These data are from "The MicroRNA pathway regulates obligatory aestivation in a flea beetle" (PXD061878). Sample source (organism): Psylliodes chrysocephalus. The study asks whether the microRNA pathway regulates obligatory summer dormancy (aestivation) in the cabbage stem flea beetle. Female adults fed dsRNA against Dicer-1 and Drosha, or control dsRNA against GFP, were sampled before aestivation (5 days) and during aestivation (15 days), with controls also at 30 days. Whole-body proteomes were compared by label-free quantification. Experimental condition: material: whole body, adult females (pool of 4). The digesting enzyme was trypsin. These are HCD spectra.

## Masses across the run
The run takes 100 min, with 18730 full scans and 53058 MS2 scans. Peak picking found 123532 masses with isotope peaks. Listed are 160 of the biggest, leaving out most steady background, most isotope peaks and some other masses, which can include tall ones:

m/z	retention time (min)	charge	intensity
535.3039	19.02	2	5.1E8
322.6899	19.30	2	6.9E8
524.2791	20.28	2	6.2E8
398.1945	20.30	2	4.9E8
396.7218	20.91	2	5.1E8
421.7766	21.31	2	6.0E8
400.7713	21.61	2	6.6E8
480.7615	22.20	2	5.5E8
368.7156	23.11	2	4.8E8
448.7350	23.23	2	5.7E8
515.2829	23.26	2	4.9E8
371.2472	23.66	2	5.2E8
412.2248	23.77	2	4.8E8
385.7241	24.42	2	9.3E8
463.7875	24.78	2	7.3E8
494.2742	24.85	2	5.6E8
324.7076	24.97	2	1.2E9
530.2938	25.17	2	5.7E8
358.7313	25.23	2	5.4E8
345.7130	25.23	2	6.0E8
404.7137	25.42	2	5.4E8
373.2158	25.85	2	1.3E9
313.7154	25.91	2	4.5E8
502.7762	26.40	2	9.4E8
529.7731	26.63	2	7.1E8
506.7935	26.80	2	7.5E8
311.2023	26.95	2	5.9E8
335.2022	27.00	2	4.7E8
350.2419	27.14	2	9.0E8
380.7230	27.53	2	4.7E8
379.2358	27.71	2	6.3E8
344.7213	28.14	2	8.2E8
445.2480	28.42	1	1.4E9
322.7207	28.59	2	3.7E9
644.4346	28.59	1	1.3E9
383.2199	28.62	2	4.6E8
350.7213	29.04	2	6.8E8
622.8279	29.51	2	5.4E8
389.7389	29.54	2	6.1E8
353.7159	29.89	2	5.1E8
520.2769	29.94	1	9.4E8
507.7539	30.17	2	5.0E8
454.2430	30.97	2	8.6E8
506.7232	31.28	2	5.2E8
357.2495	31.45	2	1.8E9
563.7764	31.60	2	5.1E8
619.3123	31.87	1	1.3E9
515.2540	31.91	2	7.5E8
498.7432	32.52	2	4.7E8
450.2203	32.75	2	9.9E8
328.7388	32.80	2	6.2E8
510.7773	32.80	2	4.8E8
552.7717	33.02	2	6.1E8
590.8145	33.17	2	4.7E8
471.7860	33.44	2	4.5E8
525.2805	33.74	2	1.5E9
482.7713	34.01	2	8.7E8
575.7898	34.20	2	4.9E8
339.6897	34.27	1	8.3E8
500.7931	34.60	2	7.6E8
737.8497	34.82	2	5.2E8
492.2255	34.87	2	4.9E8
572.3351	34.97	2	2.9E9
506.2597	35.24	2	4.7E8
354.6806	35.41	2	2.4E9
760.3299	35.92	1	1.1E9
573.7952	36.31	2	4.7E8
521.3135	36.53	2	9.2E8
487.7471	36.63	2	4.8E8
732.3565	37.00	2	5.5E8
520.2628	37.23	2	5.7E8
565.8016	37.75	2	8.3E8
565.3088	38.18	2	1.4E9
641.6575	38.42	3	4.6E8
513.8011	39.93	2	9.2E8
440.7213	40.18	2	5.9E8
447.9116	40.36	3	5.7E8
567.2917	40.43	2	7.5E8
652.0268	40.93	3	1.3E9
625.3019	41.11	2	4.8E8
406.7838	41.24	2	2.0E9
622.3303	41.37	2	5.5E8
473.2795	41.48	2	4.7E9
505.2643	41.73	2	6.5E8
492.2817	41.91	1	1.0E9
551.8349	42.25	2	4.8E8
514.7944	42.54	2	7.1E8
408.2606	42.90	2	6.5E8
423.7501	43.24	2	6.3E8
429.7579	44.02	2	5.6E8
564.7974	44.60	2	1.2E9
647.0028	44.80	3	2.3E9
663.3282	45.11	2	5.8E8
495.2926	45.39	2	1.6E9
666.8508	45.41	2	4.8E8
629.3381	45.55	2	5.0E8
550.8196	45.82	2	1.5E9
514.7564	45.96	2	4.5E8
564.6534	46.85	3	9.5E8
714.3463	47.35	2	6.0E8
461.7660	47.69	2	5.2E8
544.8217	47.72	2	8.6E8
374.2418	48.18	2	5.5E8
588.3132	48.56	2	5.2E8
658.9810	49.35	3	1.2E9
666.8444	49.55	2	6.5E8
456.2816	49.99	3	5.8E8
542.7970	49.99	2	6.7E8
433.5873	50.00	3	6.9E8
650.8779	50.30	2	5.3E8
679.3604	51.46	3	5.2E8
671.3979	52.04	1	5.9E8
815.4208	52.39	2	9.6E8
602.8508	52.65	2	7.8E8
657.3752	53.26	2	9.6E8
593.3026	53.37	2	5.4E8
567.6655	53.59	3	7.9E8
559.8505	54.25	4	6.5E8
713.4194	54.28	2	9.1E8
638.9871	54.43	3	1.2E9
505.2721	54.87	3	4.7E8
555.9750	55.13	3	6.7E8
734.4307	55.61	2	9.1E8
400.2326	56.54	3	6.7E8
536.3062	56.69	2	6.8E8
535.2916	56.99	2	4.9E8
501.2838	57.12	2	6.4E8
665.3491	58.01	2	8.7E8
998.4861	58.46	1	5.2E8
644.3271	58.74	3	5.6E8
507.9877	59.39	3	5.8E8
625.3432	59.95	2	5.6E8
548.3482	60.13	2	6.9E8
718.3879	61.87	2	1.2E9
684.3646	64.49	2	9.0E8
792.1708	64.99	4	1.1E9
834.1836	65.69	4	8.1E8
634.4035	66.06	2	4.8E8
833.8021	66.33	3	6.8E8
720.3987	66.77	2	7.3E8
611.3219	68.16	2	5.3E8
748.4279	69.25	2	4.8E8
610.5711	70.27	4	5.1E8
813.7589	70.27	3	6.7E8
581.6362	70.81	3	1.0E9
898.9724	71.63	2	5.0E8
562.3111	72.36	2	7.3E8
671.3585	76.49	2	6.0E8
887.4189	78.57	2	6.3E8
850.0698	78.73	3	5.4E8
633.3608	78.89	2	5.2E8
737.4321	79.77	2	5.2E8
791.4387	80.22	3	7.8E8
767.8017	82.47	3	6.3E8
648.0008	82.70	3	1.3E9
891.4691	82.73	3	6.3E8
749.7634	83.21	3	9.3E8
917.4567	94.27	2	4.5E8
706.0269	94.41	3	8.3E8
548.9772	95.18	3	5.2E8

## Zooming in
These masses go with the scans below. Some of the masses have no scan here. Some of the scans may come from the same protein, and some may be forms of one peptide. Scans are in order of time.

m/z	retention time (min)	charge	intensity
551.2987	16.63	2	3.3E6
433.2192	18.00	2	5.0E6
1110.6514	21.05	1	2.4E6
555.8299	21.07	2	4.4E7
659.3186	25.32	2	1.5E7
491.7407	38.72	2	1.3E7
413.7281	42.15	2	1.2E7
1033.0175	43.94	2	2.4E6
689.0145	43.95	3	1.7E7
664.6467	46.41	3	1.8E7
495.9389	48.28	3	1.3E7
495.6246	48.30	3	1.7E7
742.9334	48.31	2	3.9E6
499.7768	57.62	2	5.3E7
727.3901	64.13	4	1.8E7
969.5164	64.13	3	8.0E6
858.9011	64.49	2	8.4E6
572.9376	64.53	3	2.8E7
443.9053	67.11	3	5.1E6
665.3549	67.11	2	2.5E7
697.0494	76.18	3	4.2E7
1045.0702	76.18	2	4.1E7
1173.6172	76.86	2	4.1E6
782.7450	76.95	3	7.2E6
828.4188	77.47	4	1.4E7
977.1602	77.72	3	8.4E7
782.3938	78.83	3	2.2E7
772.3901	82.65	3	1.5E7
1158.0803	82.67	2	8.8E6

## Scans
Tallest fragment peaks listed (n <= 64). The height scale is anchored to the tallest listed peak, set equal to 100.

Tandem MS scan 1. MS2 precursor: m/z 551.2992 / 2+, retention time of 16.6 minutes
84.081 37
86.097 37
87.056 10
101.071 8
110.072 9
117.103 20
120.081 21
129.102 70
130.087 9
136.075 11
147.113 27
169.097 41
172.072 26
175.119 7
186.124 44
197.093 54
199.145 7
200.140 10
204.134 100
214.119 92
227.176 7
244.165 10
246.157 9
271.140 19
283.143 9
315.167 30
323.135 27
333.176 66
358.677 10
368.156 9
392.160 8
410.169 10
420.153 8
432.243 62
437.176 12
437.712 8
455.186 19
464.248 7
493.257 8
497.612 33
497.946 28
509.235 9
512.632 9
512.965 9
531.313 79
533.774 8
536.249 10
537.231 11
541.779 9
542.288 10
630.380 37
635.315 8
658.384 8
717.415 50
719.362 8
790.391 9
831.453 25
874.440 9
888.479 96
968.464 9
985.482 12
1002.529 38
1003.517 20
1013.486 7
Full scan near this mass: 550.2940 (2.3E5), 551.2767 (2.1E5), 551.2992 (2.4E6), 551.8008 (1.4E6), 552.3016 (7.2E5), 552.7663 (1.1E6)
Marked peaks:
  147.113 y1
  204.134 y2
  333.176 y3
  432.243 y4
  531.313 y5
  630.380 y6
  717.415 y7
  831.453 y8
  888.479 y9
  1002.529 y10
  214.119 b2
  271.140 b3
  129.102 y1-H2O
  130.087 y1-NH3
  315.167 y3-H2O
  197.093 b2-NH3
  368.156 b4-NH3
  455.186 b5-NH3
  186.124 a2
  542.288 p-H2O++
  172.072 internal NG
  199.145 internal VV
  84.081 imm. K-NH3
  87.056 imm. N
Peptide call: VNGNSVVVEGK
Certainty: 99%

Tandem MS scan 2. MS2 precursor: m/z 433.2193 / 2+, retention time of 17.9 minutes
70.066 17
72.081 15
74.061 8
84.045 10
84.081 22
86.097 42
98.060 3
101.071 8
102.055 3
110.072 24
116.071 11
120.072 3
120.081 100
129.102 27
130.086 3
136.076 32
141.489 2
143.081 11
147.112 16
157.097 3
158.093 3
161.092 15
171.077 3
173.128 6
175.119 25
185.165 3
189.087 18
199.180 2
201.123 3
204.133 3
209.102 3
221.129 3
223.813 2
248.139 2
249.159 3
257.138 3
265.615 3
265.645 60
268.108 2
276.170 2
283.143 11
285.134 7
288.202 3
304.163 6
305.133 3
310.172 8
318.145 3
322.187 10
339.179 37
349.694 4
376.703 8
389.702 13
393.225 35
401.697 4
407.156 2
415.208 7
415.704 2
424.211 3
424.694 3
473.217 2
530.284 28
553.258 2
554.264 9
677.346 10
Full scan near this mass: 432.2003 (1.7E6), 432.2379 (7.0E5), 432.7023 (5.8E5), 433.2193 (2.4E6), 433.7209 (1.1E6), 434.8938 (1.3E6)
Marked peaks:
  175.119 y1
  322.187 y2
  393.225 y3
  530.284 y4
  265.645 y4++
  677.346 y5
  339.179 y5++
  389.702 y6++
  189.087 b2
  473.217 b4
  158.093 y1-NH3
  171.077 b2-H2O
  318.145 b3-H2O
  161.092 a2
  424.211 p-H2O++
  209.102 internal HA
  257.138 internal FH-CO
  285.134 internal FH
  74.061 imm. T
  110.072 imm. H
  120.081 imm. F
Peptide call: STFHAFR
Certainty: 99%

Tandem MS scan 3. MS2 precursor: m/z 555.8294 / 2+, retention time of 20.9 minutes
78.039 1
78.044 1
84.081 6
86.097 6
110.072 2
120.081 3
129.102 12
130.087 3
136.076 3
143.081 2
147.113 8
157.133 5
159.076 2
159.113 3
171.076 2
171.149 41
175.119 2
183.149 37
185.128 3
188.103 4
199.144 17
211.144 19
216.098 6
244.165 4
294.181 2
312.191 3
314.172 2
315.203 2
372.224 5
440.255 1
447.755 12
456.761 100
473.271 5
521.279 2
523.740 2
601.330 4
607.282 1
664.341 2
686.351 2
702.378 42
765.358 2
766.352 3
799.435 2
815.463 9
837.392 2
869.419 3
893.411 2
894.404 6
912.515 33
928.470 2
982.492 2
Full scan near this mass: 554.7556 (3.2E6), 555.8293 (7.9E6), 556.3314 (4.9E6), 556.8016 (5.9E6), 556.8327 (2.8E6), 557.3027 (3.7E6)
Marked peaks:
  147.113 y1
  315.203 y3
  372.224 y4
  473.271 y5
  601.330 y6
  702.378 y7
  815.463 y8
  912.515 y9
  456.761 y9++
  199.144 b2
  129.102 y1-H2O
  130.087 y1-NH3
  447.755 y9-H2O++
  171.149 a2
  159.076 internal TG
  183.149 internal PI-CO
  211.144 internal PI
  294.181 internal PIT-H2O
  312.191 internal PIT
  84.081 imm. K-NH3
  86.097 imm. L/I
Peptide call: VVPITQTGPAK
Certainty: 99%

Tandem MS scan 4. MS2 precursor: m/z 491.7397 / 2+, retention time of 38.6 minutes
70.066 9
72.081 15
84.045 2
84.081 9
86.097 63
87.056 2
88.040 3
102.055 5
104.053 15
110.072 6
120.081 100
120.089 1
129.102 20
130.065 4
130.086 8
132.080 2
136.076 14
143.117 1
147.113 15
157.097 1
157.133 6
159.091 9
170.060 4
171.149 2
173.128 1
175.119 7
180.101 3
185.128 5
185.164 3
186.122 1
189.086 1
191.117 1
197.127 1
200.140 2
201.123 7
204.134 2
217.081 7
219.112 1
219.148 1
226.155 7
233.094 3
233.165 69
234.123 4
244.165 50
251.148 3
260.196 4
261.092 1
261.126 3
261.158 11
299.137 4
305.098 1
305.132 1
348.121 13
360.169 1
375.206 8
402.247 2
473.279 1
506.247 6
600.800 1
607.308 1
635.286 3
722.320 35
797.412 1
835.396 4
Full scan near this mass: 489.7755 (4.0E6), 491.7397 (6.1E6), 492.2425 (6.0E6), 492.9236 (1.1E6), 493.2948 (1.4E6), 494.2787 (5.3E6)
Marked peaks:
  147.113 y1
  244.165 y2
  375.206 y3
  506.247 y4
  635.286 y5
  722.320 y6
  835.396 y7
  261.158 b2
  129.102 y1-H2O
  130.086 y1-NH3
  226.155 y2-H2O
  233.165 a2
  173.128 internal LS-CO
  189.086 internal SE-CO
  201.123 internal LS
  217.081 internal SE
  233.094 internal EM-CO
  261.092 internal EM
  348.121 internal SEM
  70.066 imm. P
  84.045 imm. E-H2O
  84.081 imm. K-NH3
  86.097 imm. L/I
  102.055 imm. E
  104.053 imm. M
  120.081 imm. F
Peptide call: FLSEMMPK
Certainty: 99%

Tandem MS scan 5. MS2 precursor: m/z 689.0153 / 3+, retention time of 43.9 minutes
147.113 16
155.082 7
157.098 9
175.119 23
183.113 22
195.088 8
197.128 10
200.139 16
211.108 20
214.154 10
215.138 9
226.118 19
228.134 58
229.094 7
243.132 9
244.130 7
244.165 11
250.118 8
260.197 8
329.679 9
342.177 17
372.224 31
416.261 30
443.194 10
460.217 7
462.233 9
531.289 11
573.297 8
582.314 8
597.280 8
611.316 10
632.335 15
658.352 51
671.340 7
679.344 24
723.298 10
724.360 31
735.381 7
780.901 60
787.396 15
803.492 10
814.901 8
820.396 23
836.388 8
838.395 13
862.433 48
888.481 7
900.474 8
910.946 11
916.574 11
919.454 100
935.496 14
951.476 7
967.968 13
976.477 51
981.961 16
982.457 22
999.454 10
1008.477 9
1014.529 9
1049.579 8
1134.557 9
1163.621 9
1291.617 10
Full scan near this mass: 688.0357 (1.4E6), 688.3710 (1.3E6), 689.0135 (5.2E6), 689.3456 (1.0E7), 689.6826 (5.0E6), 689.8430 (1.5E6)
Marked peaks:
  175.119 y1
  416.261 y3
  531.289 y4
  632.335 y5
  820.396 y7
  1008.477 y9
  1291.617 y11
  724.360 y12++
  780.901 y13++
  862.433 y14++
  919.454 y15++
  976.477 y16++
  228.134 b2
  342.177 b3
  910.946 y15-NH3++
  967.968 y16-NH3++
  211.108 b2-NH3
  200.139 a2
  229.094 internal NN
Peptide call: LNNYIRPWSTMGTDIQR
Certainty: 99%

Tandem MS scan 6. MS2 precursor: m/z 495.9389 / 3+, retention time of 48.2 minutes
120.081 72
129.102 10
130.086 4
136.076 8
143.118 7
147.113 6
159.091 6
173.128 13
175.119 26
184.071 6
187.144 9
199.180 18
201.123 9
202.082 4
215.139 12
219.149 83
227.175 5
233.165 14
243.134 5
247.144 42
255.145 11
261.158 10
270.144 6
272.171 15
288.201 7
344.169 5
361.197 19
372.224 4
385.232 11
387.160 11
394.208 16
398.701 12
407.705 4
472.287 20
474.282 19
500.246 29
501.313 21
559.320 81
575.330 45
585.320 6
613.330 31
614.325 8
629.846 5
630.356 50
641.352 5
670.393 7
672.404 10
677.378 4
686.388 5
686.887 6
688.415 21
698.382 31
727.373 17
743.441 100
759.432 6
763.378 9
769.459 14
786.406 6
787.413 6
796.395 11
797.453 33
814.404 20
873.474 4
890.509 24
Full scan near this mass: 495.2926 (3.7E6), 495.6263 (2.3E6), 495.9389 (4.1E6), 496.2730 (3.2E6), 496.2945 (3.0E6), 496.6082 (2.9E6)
Marked peaks:
  175.119 y1
  272.171 y2
  472.287 y4
  559.320 y5
  672.404 y6
  759.432 y7
  873.474 y8
  387.160 b3
  500.246 b4
  613.330 b5
  727.373 b6
  814.404 b7
  407.705 b7++
  255.145 y2-NH3
  796.395 b7-H2O
  398.701 b7-H2O++
  786.406 a7
Peptide call: RDDLLNSLSSIPR
Certainty: 99%
Looks chimeric with: IIREEGVLTLWR, 3+, precursor 495.62. Ions: b2 227.175, y2 361.197, y3 474.282, y4 575.330, y5 688.415, b6 698.382, b7 797.453

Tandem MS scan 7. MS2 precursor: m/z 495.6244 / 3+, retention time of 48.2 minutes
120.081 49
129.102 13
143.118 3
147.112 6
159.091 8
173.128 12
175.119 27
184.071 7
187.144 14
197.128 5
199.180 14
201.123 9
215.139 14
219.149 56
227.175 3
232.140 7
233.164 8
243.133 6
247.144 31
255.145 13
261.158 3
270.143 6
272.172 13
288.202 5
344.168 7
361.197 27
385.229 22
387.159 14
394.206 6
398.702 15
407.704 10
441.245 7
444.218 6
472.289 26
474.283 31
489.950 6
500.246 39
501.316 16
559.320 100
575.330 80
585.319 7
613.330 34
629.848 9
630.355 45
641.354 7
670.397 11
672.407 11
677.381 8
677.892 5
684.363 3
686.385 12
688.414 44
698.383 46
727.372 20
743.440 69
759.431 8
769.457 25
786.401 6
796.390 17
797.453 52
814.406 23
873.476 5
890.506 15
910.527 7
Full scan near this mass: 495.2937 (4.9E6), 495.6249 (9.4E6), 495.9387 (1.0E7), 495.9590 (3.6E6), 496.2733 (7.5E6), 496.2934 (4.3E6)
Marked peaks:
  175.119 y1
  361.197 y2
  474.283 y3
  575.330 y4
  688.414 y5
  629.848 y10++
  686.385 y11++
  227.175 b2
  641.354 b5
  698.383 b6
  797.453 b7
  910.527 b8
  344.168 y2-NH3
  670.397 y5-H2O
  677.381 y11-H2O++
  199.180 a2
  769.457 a7
  489.950 p-NH3+++
  159.091 imm. W
Peptide call: IIREEGVLTLWR
Certainty: 99%
Looks chimeric with: RDDLLNSLSSIPR, 3+, precursor 495.94. Ions: y2 272.172, b3 387.159, y4 472.289, b4 500.246, y5 559.320, b5 613.330, y6 672.407, b6 727.372, y7 759.431, b7 814.406, y8 873.476

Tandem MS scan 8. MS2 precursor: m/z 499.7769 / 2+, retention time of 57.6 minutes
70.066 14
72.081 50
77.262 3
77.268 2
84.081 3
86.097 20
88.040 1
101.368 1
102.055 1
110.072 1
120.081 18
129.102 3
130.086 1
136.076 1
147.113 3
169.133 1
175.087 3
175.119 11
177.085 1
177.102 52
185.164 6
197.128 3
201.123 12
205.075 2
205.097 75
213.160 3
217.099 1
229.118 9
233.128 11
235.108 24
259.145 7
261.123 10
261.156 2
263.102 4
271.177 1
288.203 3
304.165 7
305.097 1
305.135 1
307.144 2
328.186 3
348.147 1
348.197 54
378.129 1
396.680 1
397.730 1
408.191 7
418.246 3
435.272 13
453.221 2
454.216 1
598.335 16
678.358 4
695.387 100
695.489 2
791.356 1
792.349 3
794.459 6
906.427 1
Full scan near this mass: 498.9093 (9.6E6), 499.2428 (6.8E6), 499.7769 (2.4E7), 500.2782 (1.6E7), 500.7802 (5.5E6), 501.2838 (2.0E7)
Marked peaks:
  175.119 y1
  288.203 y2
  435.272 y3
  598.335 y4
  695.387 y5
  348.197 y5++
  794.459 y6
  397.730 y6++
  205.097 b2
  304.165 b3
  271.177 y2-NH3
  418.246 y3-NH3
  678.358 y5-NH3
  177.102 a2
  169.133 internal VP-CO
  197.128 internal VP
  233.128 internal PY-CO
  261.123 internal PY
  408.191 internal PYF
  70.066 imm. P
  72.081 imm. V
  86.097 imm. L/I
  120.081 imm. F
  136.076 imm. Y
Peptide call: GFVPYFLR
Certainty: 99%

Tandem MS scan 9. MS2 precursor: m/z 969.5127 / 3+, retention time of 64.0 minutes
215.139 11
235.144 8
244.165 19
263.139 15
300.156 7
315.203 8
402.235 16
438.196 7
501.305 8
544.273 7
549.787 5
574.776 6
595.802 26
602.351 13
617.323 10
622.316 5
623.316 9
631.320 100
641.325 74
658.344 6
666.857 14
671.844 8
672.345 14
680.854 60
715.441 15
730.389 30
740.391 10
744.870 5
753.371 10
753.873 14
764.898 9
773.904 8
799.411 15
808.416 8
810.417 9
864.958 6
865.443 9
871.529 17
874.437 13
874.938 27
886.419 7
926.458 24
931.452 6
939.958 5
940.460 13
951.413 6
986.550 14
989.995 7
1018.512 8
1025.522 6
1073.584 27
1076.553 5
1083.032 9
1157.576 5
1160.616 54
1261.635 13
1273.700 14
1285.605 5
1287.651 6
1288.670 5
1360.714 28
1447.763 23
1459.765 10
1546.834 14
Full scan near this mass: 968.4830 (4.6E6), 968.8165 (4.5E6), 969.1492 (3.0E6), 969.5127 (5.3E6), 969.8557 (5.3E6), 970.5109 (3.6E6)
Marked peaks:
  244.165 y2
  315.203 y3
  402.235 y4
  501.305 y5
  602.351 y6
  715.441 y7
  871.529 y9
  986.550 y10
  1073.584 y11
  1160.616 y12
  1273.700 y13
  1447.763 y15
  1546.834 y16
  263.139 b2
  1076.553 b9
  595.802 b10++
  1261.635 b11
  631.320 b11++
  680.854 b12++
  1459.765 b13
  730.389 b13++
  773.904 b14++
  1018.512 b19++
  622.316 b11-H2O++
  671.844 b12-H2O++
  672.345 b12-NH3++
  764.898 b14-H2O++
  808.416 b15-H2O++
  864.958 b16-H2O++
  865.443 b16-NH3++
  235.144 a2
  215.139 internal LT
Peptide call: YVLPHTHDLNAVVSSLSSDGVLTVSAPK
Certainty: 99%
Looks chimeric with: EIGLEQVLHGEHYIEMVGEVPPQDGK, 3+, precursor 968.48. Ions: b3 300.156, y5 544.273, y6 641.325, y7 740.391, y9 926.458, y10 1025.522, y12 1285.605

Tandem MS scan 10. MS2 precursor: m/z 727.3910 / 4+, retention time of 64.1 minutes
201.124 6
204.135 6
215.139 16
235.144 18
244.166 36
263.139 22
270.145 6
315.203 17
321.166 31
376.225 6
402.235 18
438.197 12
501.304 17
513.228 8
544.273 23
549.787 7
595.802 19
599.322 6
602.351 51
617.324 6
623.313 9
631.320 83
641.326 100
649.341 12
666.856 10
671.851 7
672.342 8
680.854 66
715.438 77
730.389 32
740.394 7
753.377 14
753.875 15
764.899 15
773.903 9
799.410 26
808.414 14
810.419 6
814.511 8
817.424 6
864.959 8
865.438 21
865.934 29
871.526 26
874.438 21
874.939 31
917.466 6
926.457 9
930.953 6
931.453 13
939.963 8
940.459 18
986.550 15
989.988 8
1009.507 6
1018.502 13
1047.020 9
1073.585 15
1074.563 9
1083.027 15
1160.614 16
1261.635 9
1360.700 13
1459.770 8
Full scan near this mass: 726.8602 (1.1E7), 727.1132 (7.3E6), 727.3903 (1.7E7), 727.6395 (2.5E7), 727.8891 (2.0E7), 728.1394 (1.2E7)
Same neutral mass as scan 9, in a different charge state and at about the same time. The peaks in common include scan 9's y4, y5, y6, y7, y9, y10, y11 and y12.
Marked peaks:
  244.166 y2
  315.203 y3
  402.235 y4
  501.304 y5
  602.351 y6
  715.438 y7
  814.511 y8
  871.526 y9
  986.550 y10
  1073.585 y11
  1160.614 y12
  263.139 b2
  376.225 b3
  595.802 b10++
  1261.635 b11
  631.320 b11++
  1360.700 b12
  680.854 b12++
  1459.770 b13
  730.389 b13++
  773.903 b14++
  817.424 b15++
  1018.502 b19++
  1047.020 b20++
  671.851 b12-H2O++
  672.342 b12-NH3++
  764.899 b14-H2O++
  808.414 b15-H2O++
  864.959 b16-H2O++
  1009.507 b19-H2O++
  235.144 a2
  201.124 internal SL
  215.139 internal LT
Peptide call: YVLPHTHDLNAVVSSLSSDGVLTVSAPK
Certainty: 90%
Looks chimeric with: EIGLEQVLHGEHYIEMVGEVPPQDGK, 4+, precursor 726.61. Ions: y2 204.135, y5 544.273, y6 641.326, y7 740.394, y9 926.457

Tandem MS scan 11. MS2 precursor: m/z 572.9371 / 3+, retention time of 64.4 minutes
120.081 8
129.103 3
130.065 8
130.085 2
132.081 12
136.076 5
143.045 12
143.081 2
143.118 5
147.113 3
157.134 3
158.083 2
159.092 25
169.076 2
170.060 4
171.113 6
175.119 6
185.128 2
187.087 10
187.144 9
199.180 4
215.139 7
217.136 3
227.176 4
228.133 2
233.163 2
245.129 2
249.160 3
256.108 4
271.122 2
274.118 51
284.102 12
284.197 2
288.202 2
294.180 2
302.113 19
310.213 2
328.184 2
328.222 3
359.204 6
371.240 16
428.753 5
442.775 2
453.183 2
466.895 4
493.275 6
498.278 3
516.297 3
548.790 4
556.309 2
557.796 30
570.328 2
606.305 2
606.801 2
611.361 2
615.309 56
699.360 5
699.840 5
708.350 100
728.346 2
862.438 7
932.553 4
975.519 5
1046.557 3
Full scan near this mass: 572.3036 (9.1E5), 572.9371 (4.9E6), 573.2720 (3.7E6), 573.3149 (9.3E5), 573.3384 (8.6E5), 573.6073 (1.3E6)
Marked peaks:
  175.119 y1
  359.204 y3
  371.240 y6++
  428.753 y7++
  493.275 y8++
  557.796 y9++
  615.309 y10++
  708.350 y11++
  302.113 b2
  498.278 y4-NH3
  611.361 y5-NH3
  548.790 y9-H2O++
  606.305 y10-H2O++
  606.801 y10-NH3++
  699.840 y11-NH3++
  284.102 b2-H2O
  274.118 a2
  199.180 internal LL-CO
  227.176 internal LL
  159.092 imm. W
Peptide call: DWWDEEDLLRPSR
Certainty: 99%

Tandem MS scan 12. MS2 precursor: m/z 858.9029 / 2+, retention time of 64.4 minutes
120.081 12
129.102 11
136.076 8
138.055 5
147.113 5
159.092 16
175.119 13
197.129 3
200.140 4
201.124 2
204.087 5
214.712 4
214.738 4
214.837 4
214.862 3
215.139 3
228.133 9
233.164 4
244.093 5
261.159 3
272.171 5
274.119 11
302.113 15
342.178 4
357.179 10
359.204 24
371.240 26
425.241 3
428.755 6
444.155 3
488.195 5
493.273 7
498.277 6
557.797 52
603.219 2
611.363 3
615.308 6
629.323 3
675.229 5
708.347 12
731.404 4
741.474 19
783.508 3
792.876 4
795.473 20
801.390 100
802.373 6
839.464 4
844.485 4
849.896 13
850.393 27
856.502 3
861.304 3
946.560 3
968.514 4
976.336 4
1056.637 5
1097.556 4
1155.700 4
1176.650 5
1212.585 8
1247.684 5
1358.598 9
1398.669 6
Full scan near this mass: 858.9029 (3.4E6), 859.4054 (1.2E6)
The same neutral mass as scan 11, at another charge and at about the same time. Shared peaks include that scan's y1, y3, y6++, y7++, y8++, y9++, y10++ and y11++.
Marked peaks:
  175.119 y1
  359.204 y3
  741.474 y6
  371.240 y6++
  856.502 y7
  428.755 y7++
  493.273 y8++
  557.797 y9++
  615.308 y10++
  708.347 y11++
  801.390 y12++
  302.113 b2
  488.195 b3
  603.219 b4
  861.304 b6
  976.336 b7
  1358.598 b10
  342.178 y3-NH3
  498.277 y4-NH3
  611.363 y5-NH3
  968.514 y8-NH3
  1097.556 y9-NH3
  1212.585 y10-NH3
  1398.669 y11-NH3
  792.876 y12-NH3++
  274.119 a2
  849.896 p-H2O++
  850.393 p-NH3++
  159.092 imm. W
Peptide call: DWWDEEDLLRPSR
Certainty: 99%

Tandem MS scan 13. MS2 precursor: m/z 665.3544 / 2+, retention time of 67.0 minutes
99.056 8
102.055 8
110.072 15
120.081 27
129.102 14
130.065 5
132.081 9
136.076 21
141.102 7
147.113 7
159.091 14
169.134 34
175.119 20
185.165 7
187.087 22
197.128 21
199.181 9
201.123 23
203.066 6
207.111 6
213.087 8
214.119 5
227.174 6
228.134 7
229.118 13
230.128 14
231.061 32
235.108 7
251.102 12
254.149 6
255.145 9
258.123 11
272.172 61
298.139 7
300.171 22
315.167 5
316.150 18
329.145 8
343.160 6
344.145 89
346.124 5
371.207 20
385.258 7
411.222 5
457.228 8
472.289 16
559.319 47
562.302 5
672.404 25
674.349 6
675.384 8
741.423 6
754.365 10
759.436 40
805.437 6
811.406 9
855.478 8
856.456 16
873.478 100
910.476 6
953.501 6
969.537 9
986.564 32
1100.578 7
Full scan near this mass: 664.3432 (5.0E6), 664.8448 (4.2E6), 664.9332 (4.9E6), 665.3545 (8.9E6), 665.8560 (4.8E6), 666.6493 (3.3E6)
Relative to scan 6, the neutral mass is about 156.10 Da lighter. Recurring here: scan 6's y1, y2, y4, y5, y6, y7 and y8. Moved by the same mass: that scan's b3 to 231.061 (b2 here), b4 to 344.145 (b3 here), b5 to 457.228 (b4 here).
Marked peaks:
  175.119 y1
  272.172 y2
  385.258 y3
  472.289 y4
  559.319 y5
  672.404 y6
  759.436 y7
  873.478 y8
  986.564 y9
  231.061 b2
  344.145 b3
  457.228 b4
  255.145 y2-NH3
  741.423 y7-H2O
  856.456 y8-NH3
  969.537 y9-NH3
  754.365 b7-NH3
  203.066 a2
  316.150 a3
  199.181 internal LL-CO
  201.123 internal SL
  227.174 internal LL
  228.134 internal LN
  229.118 internal DL
  315.167 internal LNS
Peptide call: DDLLNSLSSIPR
Certainty: 99%

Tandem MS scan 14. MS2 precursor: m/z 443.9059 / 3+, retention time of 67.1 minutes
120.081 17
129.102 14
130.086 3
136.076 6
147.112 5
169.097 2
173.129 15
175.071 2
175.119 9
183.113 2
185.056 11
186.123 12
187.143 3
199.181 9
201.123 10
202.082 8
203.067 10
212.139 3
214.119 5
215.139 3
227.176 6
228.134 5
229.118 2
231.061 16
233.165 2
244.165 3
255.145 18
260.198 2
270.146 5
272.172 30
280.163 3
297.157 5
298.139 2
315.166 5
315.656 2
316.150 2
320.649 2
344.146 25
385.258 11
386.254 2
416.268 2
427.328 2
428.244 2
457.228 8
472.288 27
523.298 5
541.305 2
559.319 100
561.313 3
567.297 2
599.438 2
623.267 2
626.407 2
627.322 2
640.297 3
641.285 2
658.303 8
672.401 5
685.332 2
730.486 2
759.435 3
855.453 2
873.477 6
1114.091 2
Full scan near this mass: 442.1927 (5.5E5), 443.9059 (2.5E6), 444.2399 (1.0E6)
Same neutral mass as scan 13, at another charge and at about the same time. The peaks in common include that scan's y1, y2, y3, y4, y5, y6, y7 and y8.
Marked peaks:
  175.119 y1
  272.172 y2
  385.258 y3
  472.288 y4
  559.319 y5
  280.163 y5++
  672.401 y6
  759.435 y7
  873.477 y8
  231.061 b2
  344.146 b3
  457.228 b4
  658.303 b6
  255.145 y2-NH3
  228.134 y4-NH3++
  541.305 y5-H2O
  640.297 b6-H2O
  203.067 a2
  316.150 a3
  173.129 internal SL-CO
  175.071 internal SS
  183.113 internal SL-H2O
  199.181 internal LL-CO
  201.123 internal SL
  202.082 internal NS
  227.176 internal LL
  229.118 internal DL
  297.157 internal LNS-H2O
  315.166 internal LNS
Peptide call: DDLLNSLSSIPR
Certainty: 99%

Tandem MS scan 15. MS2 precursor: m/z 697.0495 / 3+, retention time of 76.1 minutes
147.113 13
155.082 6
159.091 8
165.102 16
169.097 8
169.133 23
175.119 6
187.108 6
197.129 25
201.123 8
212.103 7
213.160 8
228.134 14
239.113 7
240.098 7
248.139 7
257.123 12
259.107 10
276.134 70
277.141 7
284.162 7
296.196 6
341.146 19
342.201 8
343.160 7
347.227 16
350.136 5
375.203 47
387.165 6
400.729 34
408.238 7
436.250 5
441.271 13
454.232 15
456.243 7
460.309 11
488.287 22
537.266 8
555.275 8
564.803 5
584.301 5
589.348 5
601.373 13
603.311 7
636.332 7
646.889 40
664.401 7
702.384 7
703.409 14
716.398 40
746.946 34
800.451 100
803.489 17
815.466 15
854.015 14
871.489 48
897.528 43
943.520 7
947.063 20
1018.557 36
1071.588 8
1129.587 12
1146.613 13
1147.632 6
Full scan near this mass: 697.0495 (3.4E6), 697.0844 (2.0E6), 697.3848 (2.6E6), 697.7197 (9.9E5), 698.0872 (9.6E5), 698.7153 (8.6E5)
Marked peaks:
  147.113 y1
  347.227 y3
  460.309 y4
  589.348 y5
  800.451 y7
  400.729 y7++
  871.489 y8
  436.250 y8++
  1018.557 y9
  1146.613 y10
  276.134 b2
  375.203 b3
  488.287 b4
  601.373 b5
  716.398 b6
  815.466 b7
  943.520 b8
  1071.588 b9
  1129.587 y10-NH3
  564.803 y10-H2O++
  259.107 b2-NH3
  248.139 a2
  169.097 internal AP
  201.123 internal TV
  212.103 internal PN
  213.160 internal VI
  228.134 internal QV
  257.123 internal QQ
  341.146 internal PNE
  342.201 internal ILD
  343.160 internal DVQ
  441.271 internal VILD
  454.232 internal PNEI
  456.243 internal LDVQ
  555.275 internal PNEIT
Peptide call: FQVILDVQQFAPNEITVK
Certainty: 99%

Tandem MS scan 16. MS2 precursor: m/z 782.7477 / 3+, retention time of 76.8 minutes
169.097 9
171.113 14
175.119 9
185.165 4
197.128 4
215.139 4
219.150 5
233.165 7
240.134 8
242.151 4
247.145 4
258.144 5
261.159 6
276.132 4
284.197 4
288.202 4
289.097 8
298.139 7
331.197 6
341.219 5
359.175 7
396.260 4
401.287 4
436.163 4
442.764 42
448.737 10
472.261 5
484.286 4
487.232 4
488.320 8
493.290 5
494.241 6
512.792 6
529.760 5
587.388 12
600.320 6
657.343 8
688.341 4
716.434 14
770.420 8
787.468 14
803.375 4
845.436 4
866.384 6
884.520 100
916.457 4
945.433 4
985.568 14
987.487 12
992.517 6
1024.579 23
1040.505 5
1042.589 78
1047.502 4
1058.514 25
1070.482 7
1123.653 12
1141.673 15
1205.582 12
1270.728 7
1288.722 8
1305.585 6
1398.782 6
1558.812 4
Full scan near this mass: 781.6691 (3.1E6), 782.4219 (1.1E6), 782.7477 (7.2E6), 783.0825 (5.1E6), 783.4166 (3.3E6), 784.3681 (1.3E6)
Marked peaks:
  175.119 y1
  288.202 y2
  401.287 y3
  488.320 y4
  587.388 y5
  716.434 y6
  787.468 y7
  884.520 y8
  442.764 y8++
  985.568 y9
  493.290 y9++
  1042.589 y10
  1288.722 y12
  171.113 b2
  284.197 b3
  341.219 b4
  472.261 b5
  600.320 b7
  657.343 b8
  770.420 b9
  1058.514 b12
  1205.582 b13
  484.286 y9-H2O++
  1024.579 y10-H2O
  512.792 y10-H2O++
  1123.653 y11-H2O
  1398.782 y14-H2O
  1558.812 y15-H2O
  1040.505 b12-H2O
  169.097 internal PA
  219.150 internal FV-CO
  240.134 internal VGT-H2O
  242.151 internal AIG
  247.145 internal FV
  258.144 internal VGT
  276.132 internal GAF
  289.097 internal C[Carbamidomethyl]GA
  298.139 internal PAE
  359.175 internal IGMG
  436.163 internal C[Carbamidomethyl]GAF
Peptide call: VAIGMGAGIC[Carbamidomethyl]GAFVGTPAEVSLIR
Certainty: 99%

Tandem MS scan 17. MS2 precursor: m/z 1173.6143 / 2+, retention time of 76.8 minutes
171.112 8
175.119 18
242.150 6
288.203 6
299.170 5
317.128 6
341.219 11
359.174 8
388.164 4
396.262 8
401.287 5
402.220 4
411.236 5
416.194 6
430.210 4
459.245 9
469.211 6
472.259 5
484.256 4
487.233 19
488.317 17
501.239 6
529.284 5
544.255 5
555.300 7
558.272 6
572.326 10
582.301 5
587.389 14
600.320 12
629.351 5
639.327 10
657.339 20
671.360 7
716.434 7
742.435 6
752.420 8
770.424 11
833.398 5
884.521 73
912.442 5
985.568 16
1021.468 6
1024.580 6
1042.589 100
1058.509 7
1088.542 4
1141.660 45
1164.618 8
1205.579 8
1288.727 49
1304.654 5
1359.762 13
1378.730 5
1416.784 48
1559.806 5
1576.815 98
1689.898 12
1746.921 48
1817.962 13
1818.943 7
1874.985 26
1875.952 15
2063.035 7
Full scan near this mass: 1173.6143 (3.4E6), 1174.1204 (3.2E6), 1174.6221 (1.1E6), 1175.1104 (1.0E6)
The same neutral mass as scan 16, at another charge and at about the same time. Recurring here: scan 16's y3, y4, y5, y6, y8, y9, y10 and y12.
Marked peaks:
  175.119 y1
  288.203 y2
  401.287 y3
  488.317 y4
  587.389 y5
  716.434 y6
  884.521 y8
  985.568 y9
  1042.589 y10
  1141.660 y11
  1288.727 y12
  1359.762 y13
  1416.784 y14
  1576.815 y15
  1689.898 y16
  1746.921 y17
  1817.962 y18
  1874.985 y19
  2063.035 y21
  171.112 b2
  341.219 b4
  472.259 b5
  529.284 b6
  600.320 b7
  657.339 b8
  770.424 b9
  1058.509 b12
  1205.579 b13
  1304.654 b14
  1024.580 y10-H2O
  582.301 b7-H2O
  639.327 b8-H2O
  912.442 b10-H2O
  572.326 a7
  1164.618 p-H2O++
  242.150 internal AIG
  299.170 internal GAGI
  317.128 internal GMGA
  359.174 internal IGMG
  388.164 internal GIC[Carbamidomethyl]G
Peptide call: VAIGMGAGIC[Carbamidomethyl]GAFVGTPAEVSLIR
Certainty: 99%

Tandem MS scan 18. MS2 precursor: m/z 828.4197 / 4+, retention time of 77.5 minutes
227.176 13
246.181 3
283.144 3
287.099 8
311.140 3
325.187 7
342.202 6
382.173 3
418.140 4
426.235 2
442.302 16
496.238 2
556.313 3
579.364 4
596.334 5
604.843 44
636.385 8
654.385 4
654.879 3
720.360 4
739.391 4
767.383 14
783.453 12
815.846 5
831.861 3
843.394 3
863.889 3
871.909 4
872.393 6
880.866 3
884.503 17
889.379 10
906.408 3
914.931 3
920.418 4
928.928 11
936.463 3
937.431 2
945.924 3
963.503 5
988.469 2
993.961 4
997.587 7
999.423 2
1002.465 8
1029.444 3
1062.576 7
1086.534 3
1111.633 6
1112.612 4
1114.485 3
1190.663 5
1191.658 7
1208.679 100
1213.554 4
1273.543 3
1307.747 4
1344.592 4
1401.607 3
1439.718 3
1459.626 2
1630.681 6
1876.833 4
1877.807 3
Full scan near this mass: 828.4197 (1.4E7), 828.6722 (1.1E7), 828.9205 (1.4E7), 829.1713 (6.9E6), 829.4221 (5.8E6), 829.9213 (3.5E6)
Marked peaks:
  246.181 y2
  442.302 y4
  579.364 y5
  636.385 y6
  783.453 y7
  884.503 y8
  997.587 y9
  1111.633 y10
  556.313 y10++
  1208.679 y11
  604.843 y11++
  1307.747 y12
  654.385 y12++
  227.176 b2
  342.202 b3
  1439.718 b13
  720.360 b13++
  843.394 b15++
  871.909 b16++
  928.928 b17++
  1002.465 b18++
  1190.663 y11-H2O
  1191.658 y11-NH3
  596.334 y11-NH3++
  496.238 b5-NH3
  920.418 b17-NH3++
  993.961 b18-NH3++
  287.099 internal DNG
  325.187 internal PNL
  418.140 internal MDGN
  426.235 internal PNLT
Peptide call: LLDNGADYLHLDVMDGNFVPNLTFGHPVVK
Certainty: 99%

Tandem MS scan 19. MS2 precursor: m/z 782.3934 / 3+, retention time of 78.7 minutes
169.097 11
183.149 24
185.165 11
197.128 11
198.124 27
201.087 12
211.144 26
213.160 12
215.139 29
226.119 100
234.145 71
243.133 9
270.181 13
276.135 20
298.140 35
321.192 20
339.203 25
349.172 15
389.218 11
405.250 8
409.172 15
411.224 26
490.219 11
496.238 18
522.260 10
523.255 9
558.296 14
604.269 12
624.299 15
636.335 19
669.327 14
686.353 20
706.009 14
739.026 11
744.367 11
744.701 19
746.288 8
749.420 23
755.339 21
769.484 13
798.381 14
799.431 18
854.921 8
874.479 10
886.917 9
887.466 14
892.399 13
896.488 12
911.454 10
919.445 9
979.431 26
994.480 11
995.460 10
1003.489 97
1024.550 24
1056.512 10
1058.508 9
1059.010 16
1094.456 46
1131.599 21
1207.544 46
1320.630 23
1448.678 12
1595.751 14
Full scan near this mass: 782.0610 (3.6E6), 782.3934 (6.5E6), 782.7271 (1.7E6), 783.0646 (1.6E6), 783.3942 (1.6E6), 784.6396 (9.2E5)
Marked peaks:
  234.145 y2
  349.172 y3
  496.238 y4
  624.299 y5
  755.339 y6
  892.399 y7
  979.431 y8
  490.219 y8++
  1094.456 y9
  1207.544 y10
  604.269 y10++
  1320.630 y11
  1448.678 y12
  1595.751 y13
  798.381 y13++
  854.921 y14++
  919.445 y15++
  1003.489 y17++
  669.327 y17+++
  744.367 y19+++
  211.144 b2
  339.203 b3
  636.335 b6
  749.420 b7
  896.488 b8
  1024.550 b9
  994.480 y17-H2O++
  1058.508 y18-H2O++
  1059.010 y18-NH3++
  321.192 b3-H2O
  183.149 a2
  169.097 internal PA
  198.124 internal PQ-CO
  201.087 internal AE
  215.139 internal EL-CO
  226.119 internal PQ
  243.133 internal EL
  276.135 internal FQ
  298.140 internal PAE
  389.218 internal LFQ
  411.224 internal PAEL
  523.255 internal PQPAE
  558.296 internal PAELF
  686.353 internal PAELFQ
  744.701 y19+++ iso1
Peptide call: IPQPAELFQIIDSHMQFDSK as its M+1 isotope
Certainty: 99%

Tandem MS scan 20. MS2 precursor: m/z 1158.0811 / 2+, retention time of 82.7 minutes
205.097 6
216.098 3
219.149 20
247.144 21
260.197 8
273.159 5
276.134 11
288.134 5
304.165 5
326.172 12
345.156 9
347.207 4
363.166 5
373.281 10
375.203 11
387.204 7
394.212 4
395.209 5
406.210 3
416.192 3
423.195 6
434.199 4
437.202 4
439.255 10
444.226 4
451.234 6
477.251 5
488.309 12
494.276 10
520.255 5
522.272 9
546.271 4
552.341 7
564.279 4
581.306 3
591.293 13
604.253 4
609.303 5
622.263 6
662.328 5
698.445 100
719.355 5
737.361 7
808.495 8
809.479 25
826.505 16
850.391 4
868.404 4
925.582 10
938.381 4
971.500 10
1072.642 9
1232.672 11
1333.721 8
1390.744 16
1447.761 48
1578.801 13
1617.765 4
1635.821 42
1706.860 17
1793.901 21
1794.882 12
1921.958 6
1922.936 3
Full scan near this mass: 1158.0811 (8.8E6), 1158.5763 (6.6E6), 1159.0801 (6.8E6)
Marked peaks:
  260.197 y2
  373.281 y3
  488.309 y4
  698.445 y6
  826.505 y7
  1072.642 y9
  1232.672 y10
  1333.721 y11
  1390.744 y12
  1447.761 y13
  1578.801 y14
  1635.821 y15
  1706.860 y16
  1793.901 y17
  1921.958 y19
  247.144 b2
  394.212 b3
  451.234 b4
  522.272 b5
  609.303 b6
  737.361 b8
  868.404 b9
  808.495 y7-H2O
  809.479 y7-NH3
  591.293 b6-H2O
  662.328 b7-H2O
  719.355 b8-H2O
  850.391 b9-H2O
  219.149 a2
  494.276 a5
  581.306 a6
  205.097 internal FG
  216.098 internal GAS
  276.134 internal FGA
  304.165 internal VFG
  326.172 internal PLD
  363.166 internal FGAS
  375.203 internal FVQ
  439.255 internal PLDL
  552.341 internal PLDLL
Peptide call: FVFGASAGMGGTC[Carbamidomethyl]FVQPLDLLK
Certainty: 99%

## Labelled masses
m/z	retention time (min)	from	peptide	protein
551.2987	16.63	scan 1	VNGNSVVVEGK	SHSP domain-containing protein (A0A9P0GCU5)
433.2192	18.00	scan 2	STFHAFR	Mitochondrial 2-oxoglutarate/malate carrier protein (A0A9P0CAR4)
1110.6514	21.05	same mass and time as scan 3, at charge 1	VVPITQTGPAK	SHSP domain-containing protein (A0A9P0GCU5)
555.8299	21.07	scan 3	VVPITQTGPAK	SHSP domain-containing protein (A0A9P0GCU5)
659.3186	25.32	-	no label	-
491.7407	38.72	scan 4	FLSEMMPK	Ribulose-phosphate 3-epimerase (A0A9P0D7Z8)
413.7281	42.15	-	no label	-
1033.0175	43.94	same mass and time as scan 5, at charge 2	LNNYIRPWSTMGTDIQR	SHSP domain-containing protein (A0A9P0GCU5)
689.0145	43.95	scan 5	LNNYIRPWSTMGTDIQR	SHSP domain-containing protein (A0A9P0GCU5)
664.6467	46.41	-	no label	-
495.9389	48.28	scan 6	RDDLLNSLSSIPR	SHSP domain-containing protein (A0A9P0GCU5)
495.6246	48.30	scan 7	IIREEGVLTLWR	Mitochondrial 2-oxoglutarate/malate carrier protein (A0A9P0CAR4)
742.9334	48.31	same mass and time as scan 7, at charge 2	IIREEGVLTLWR	Mitochondrial 2-oxoglutarate/malate carrier protein (A0A9P0CAR4)
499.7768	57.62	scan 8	GFVPYFLR	Mitochondrial 2-oxoglutarate/malate carrier protein (A0A9P0CAR4)
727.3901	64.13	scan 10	YVLPHTHDLNAVVSSLSSDGVLTVSAPK	SHSP domain-containing protein (A0A9P0GCU5)
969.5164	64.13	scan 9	YVLPHTHDLNAVVSSLSSDGVLTVSAPK	SHSP domain-containing protein (A0A9P0GCU5)
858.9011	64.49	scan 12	DWWDEEDLLRPSR	SHSP domain-containing protein (A0A9P0GCU5)
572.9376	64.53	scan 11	DWWDEEDLLRPSR	SHSP domain-containing protein (A0A9P0GCU5)
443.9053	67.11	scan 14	DDLLNSLSSIPR	SHSP domain-containing protein (A0A9P0GCU5)
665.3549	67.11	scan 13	DDLLNSLSSIPR	SHSP domain-containing protein (A0A9P0GCU5)
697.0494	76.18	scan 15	FQVILDVQQFAPNEITVK	SHSP domain-containing protein (A0A9P0GCU5)
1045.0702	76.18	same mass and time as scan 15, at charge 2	FQVILDVQQFAPNEITVK	SHSP domain-containing protein (A0A9P0GCU5)
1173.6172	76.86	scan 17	VAIGMGAGIC[Carbamidomethyl]GAFVGTPAEVSLIR	Mitochondrial 2-oxoglutarate/malate carrier protein (A0A9P0CAR4)
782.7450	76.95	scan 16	VAIGMGAGIC[Carbamidomethyl]GAFVGTPAEVSLIR	Mitochondrial 2-oxoglutarate/malate carrier protein (A0A9P0CAR4)
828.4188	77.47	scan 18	LLDNGADYLHLDVMDGNFVPNLTFGHPVVK	Ribulose-phosphate 3-epimerase (A0A9P0D7Z8)
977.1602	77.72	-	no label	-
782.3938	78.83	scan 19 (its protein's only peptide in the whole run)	IPQPAELFQIIDSHMQFDSK as its M+1 isotope	Selenoprotein T (A0A9P0CZK5) (rests on one peptide)
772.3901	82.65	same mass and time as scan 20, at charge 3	FVFGASAGMGGTC[Carbamidomethyl]FVQPLDLLK	Mitochondrial 2-oxoglutarate/malate carrier protein (A0A9P0CAR4)
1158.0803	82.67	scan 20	FVFGASAGMGGTC[Carbamidomethyl]FVQPLDLLK	Mitochondrial 2-oxoglutarate/malate carrier protein (A0A9P0CAR4)

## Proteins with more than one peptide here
- Scans 1, 3, 5, 6, 9, 10, 11, 12, 13, 14 and 15: 8 peptides of SHSP domain-containing protein (PSYICH_LOCUS8704, A0A9P0GCU5). These scans cover residues 10-22, 34-46, 50-66, 80-108, 127-154 and 165-175 of its 191 residues.
- Scans 2, 7, 8, 16, 17 and 20: 5 peptides of Mitochondrial 2-oxoglutarate/malate carrier protein (PSYICH_LOCUS2028, A0A9P0CAR4). These scans cover residues 13-34, 51-57, 111-134, 159-170 and 269-276 of its 308 residues.
- Scans 4 and 18: 2 peptides of Ribulose-phosphate 3-epimerase (PSYICH_LOCUS12911, A0A9P0D7Z8). These scans cover residues 80-109 and 206-213 of its 280 residues.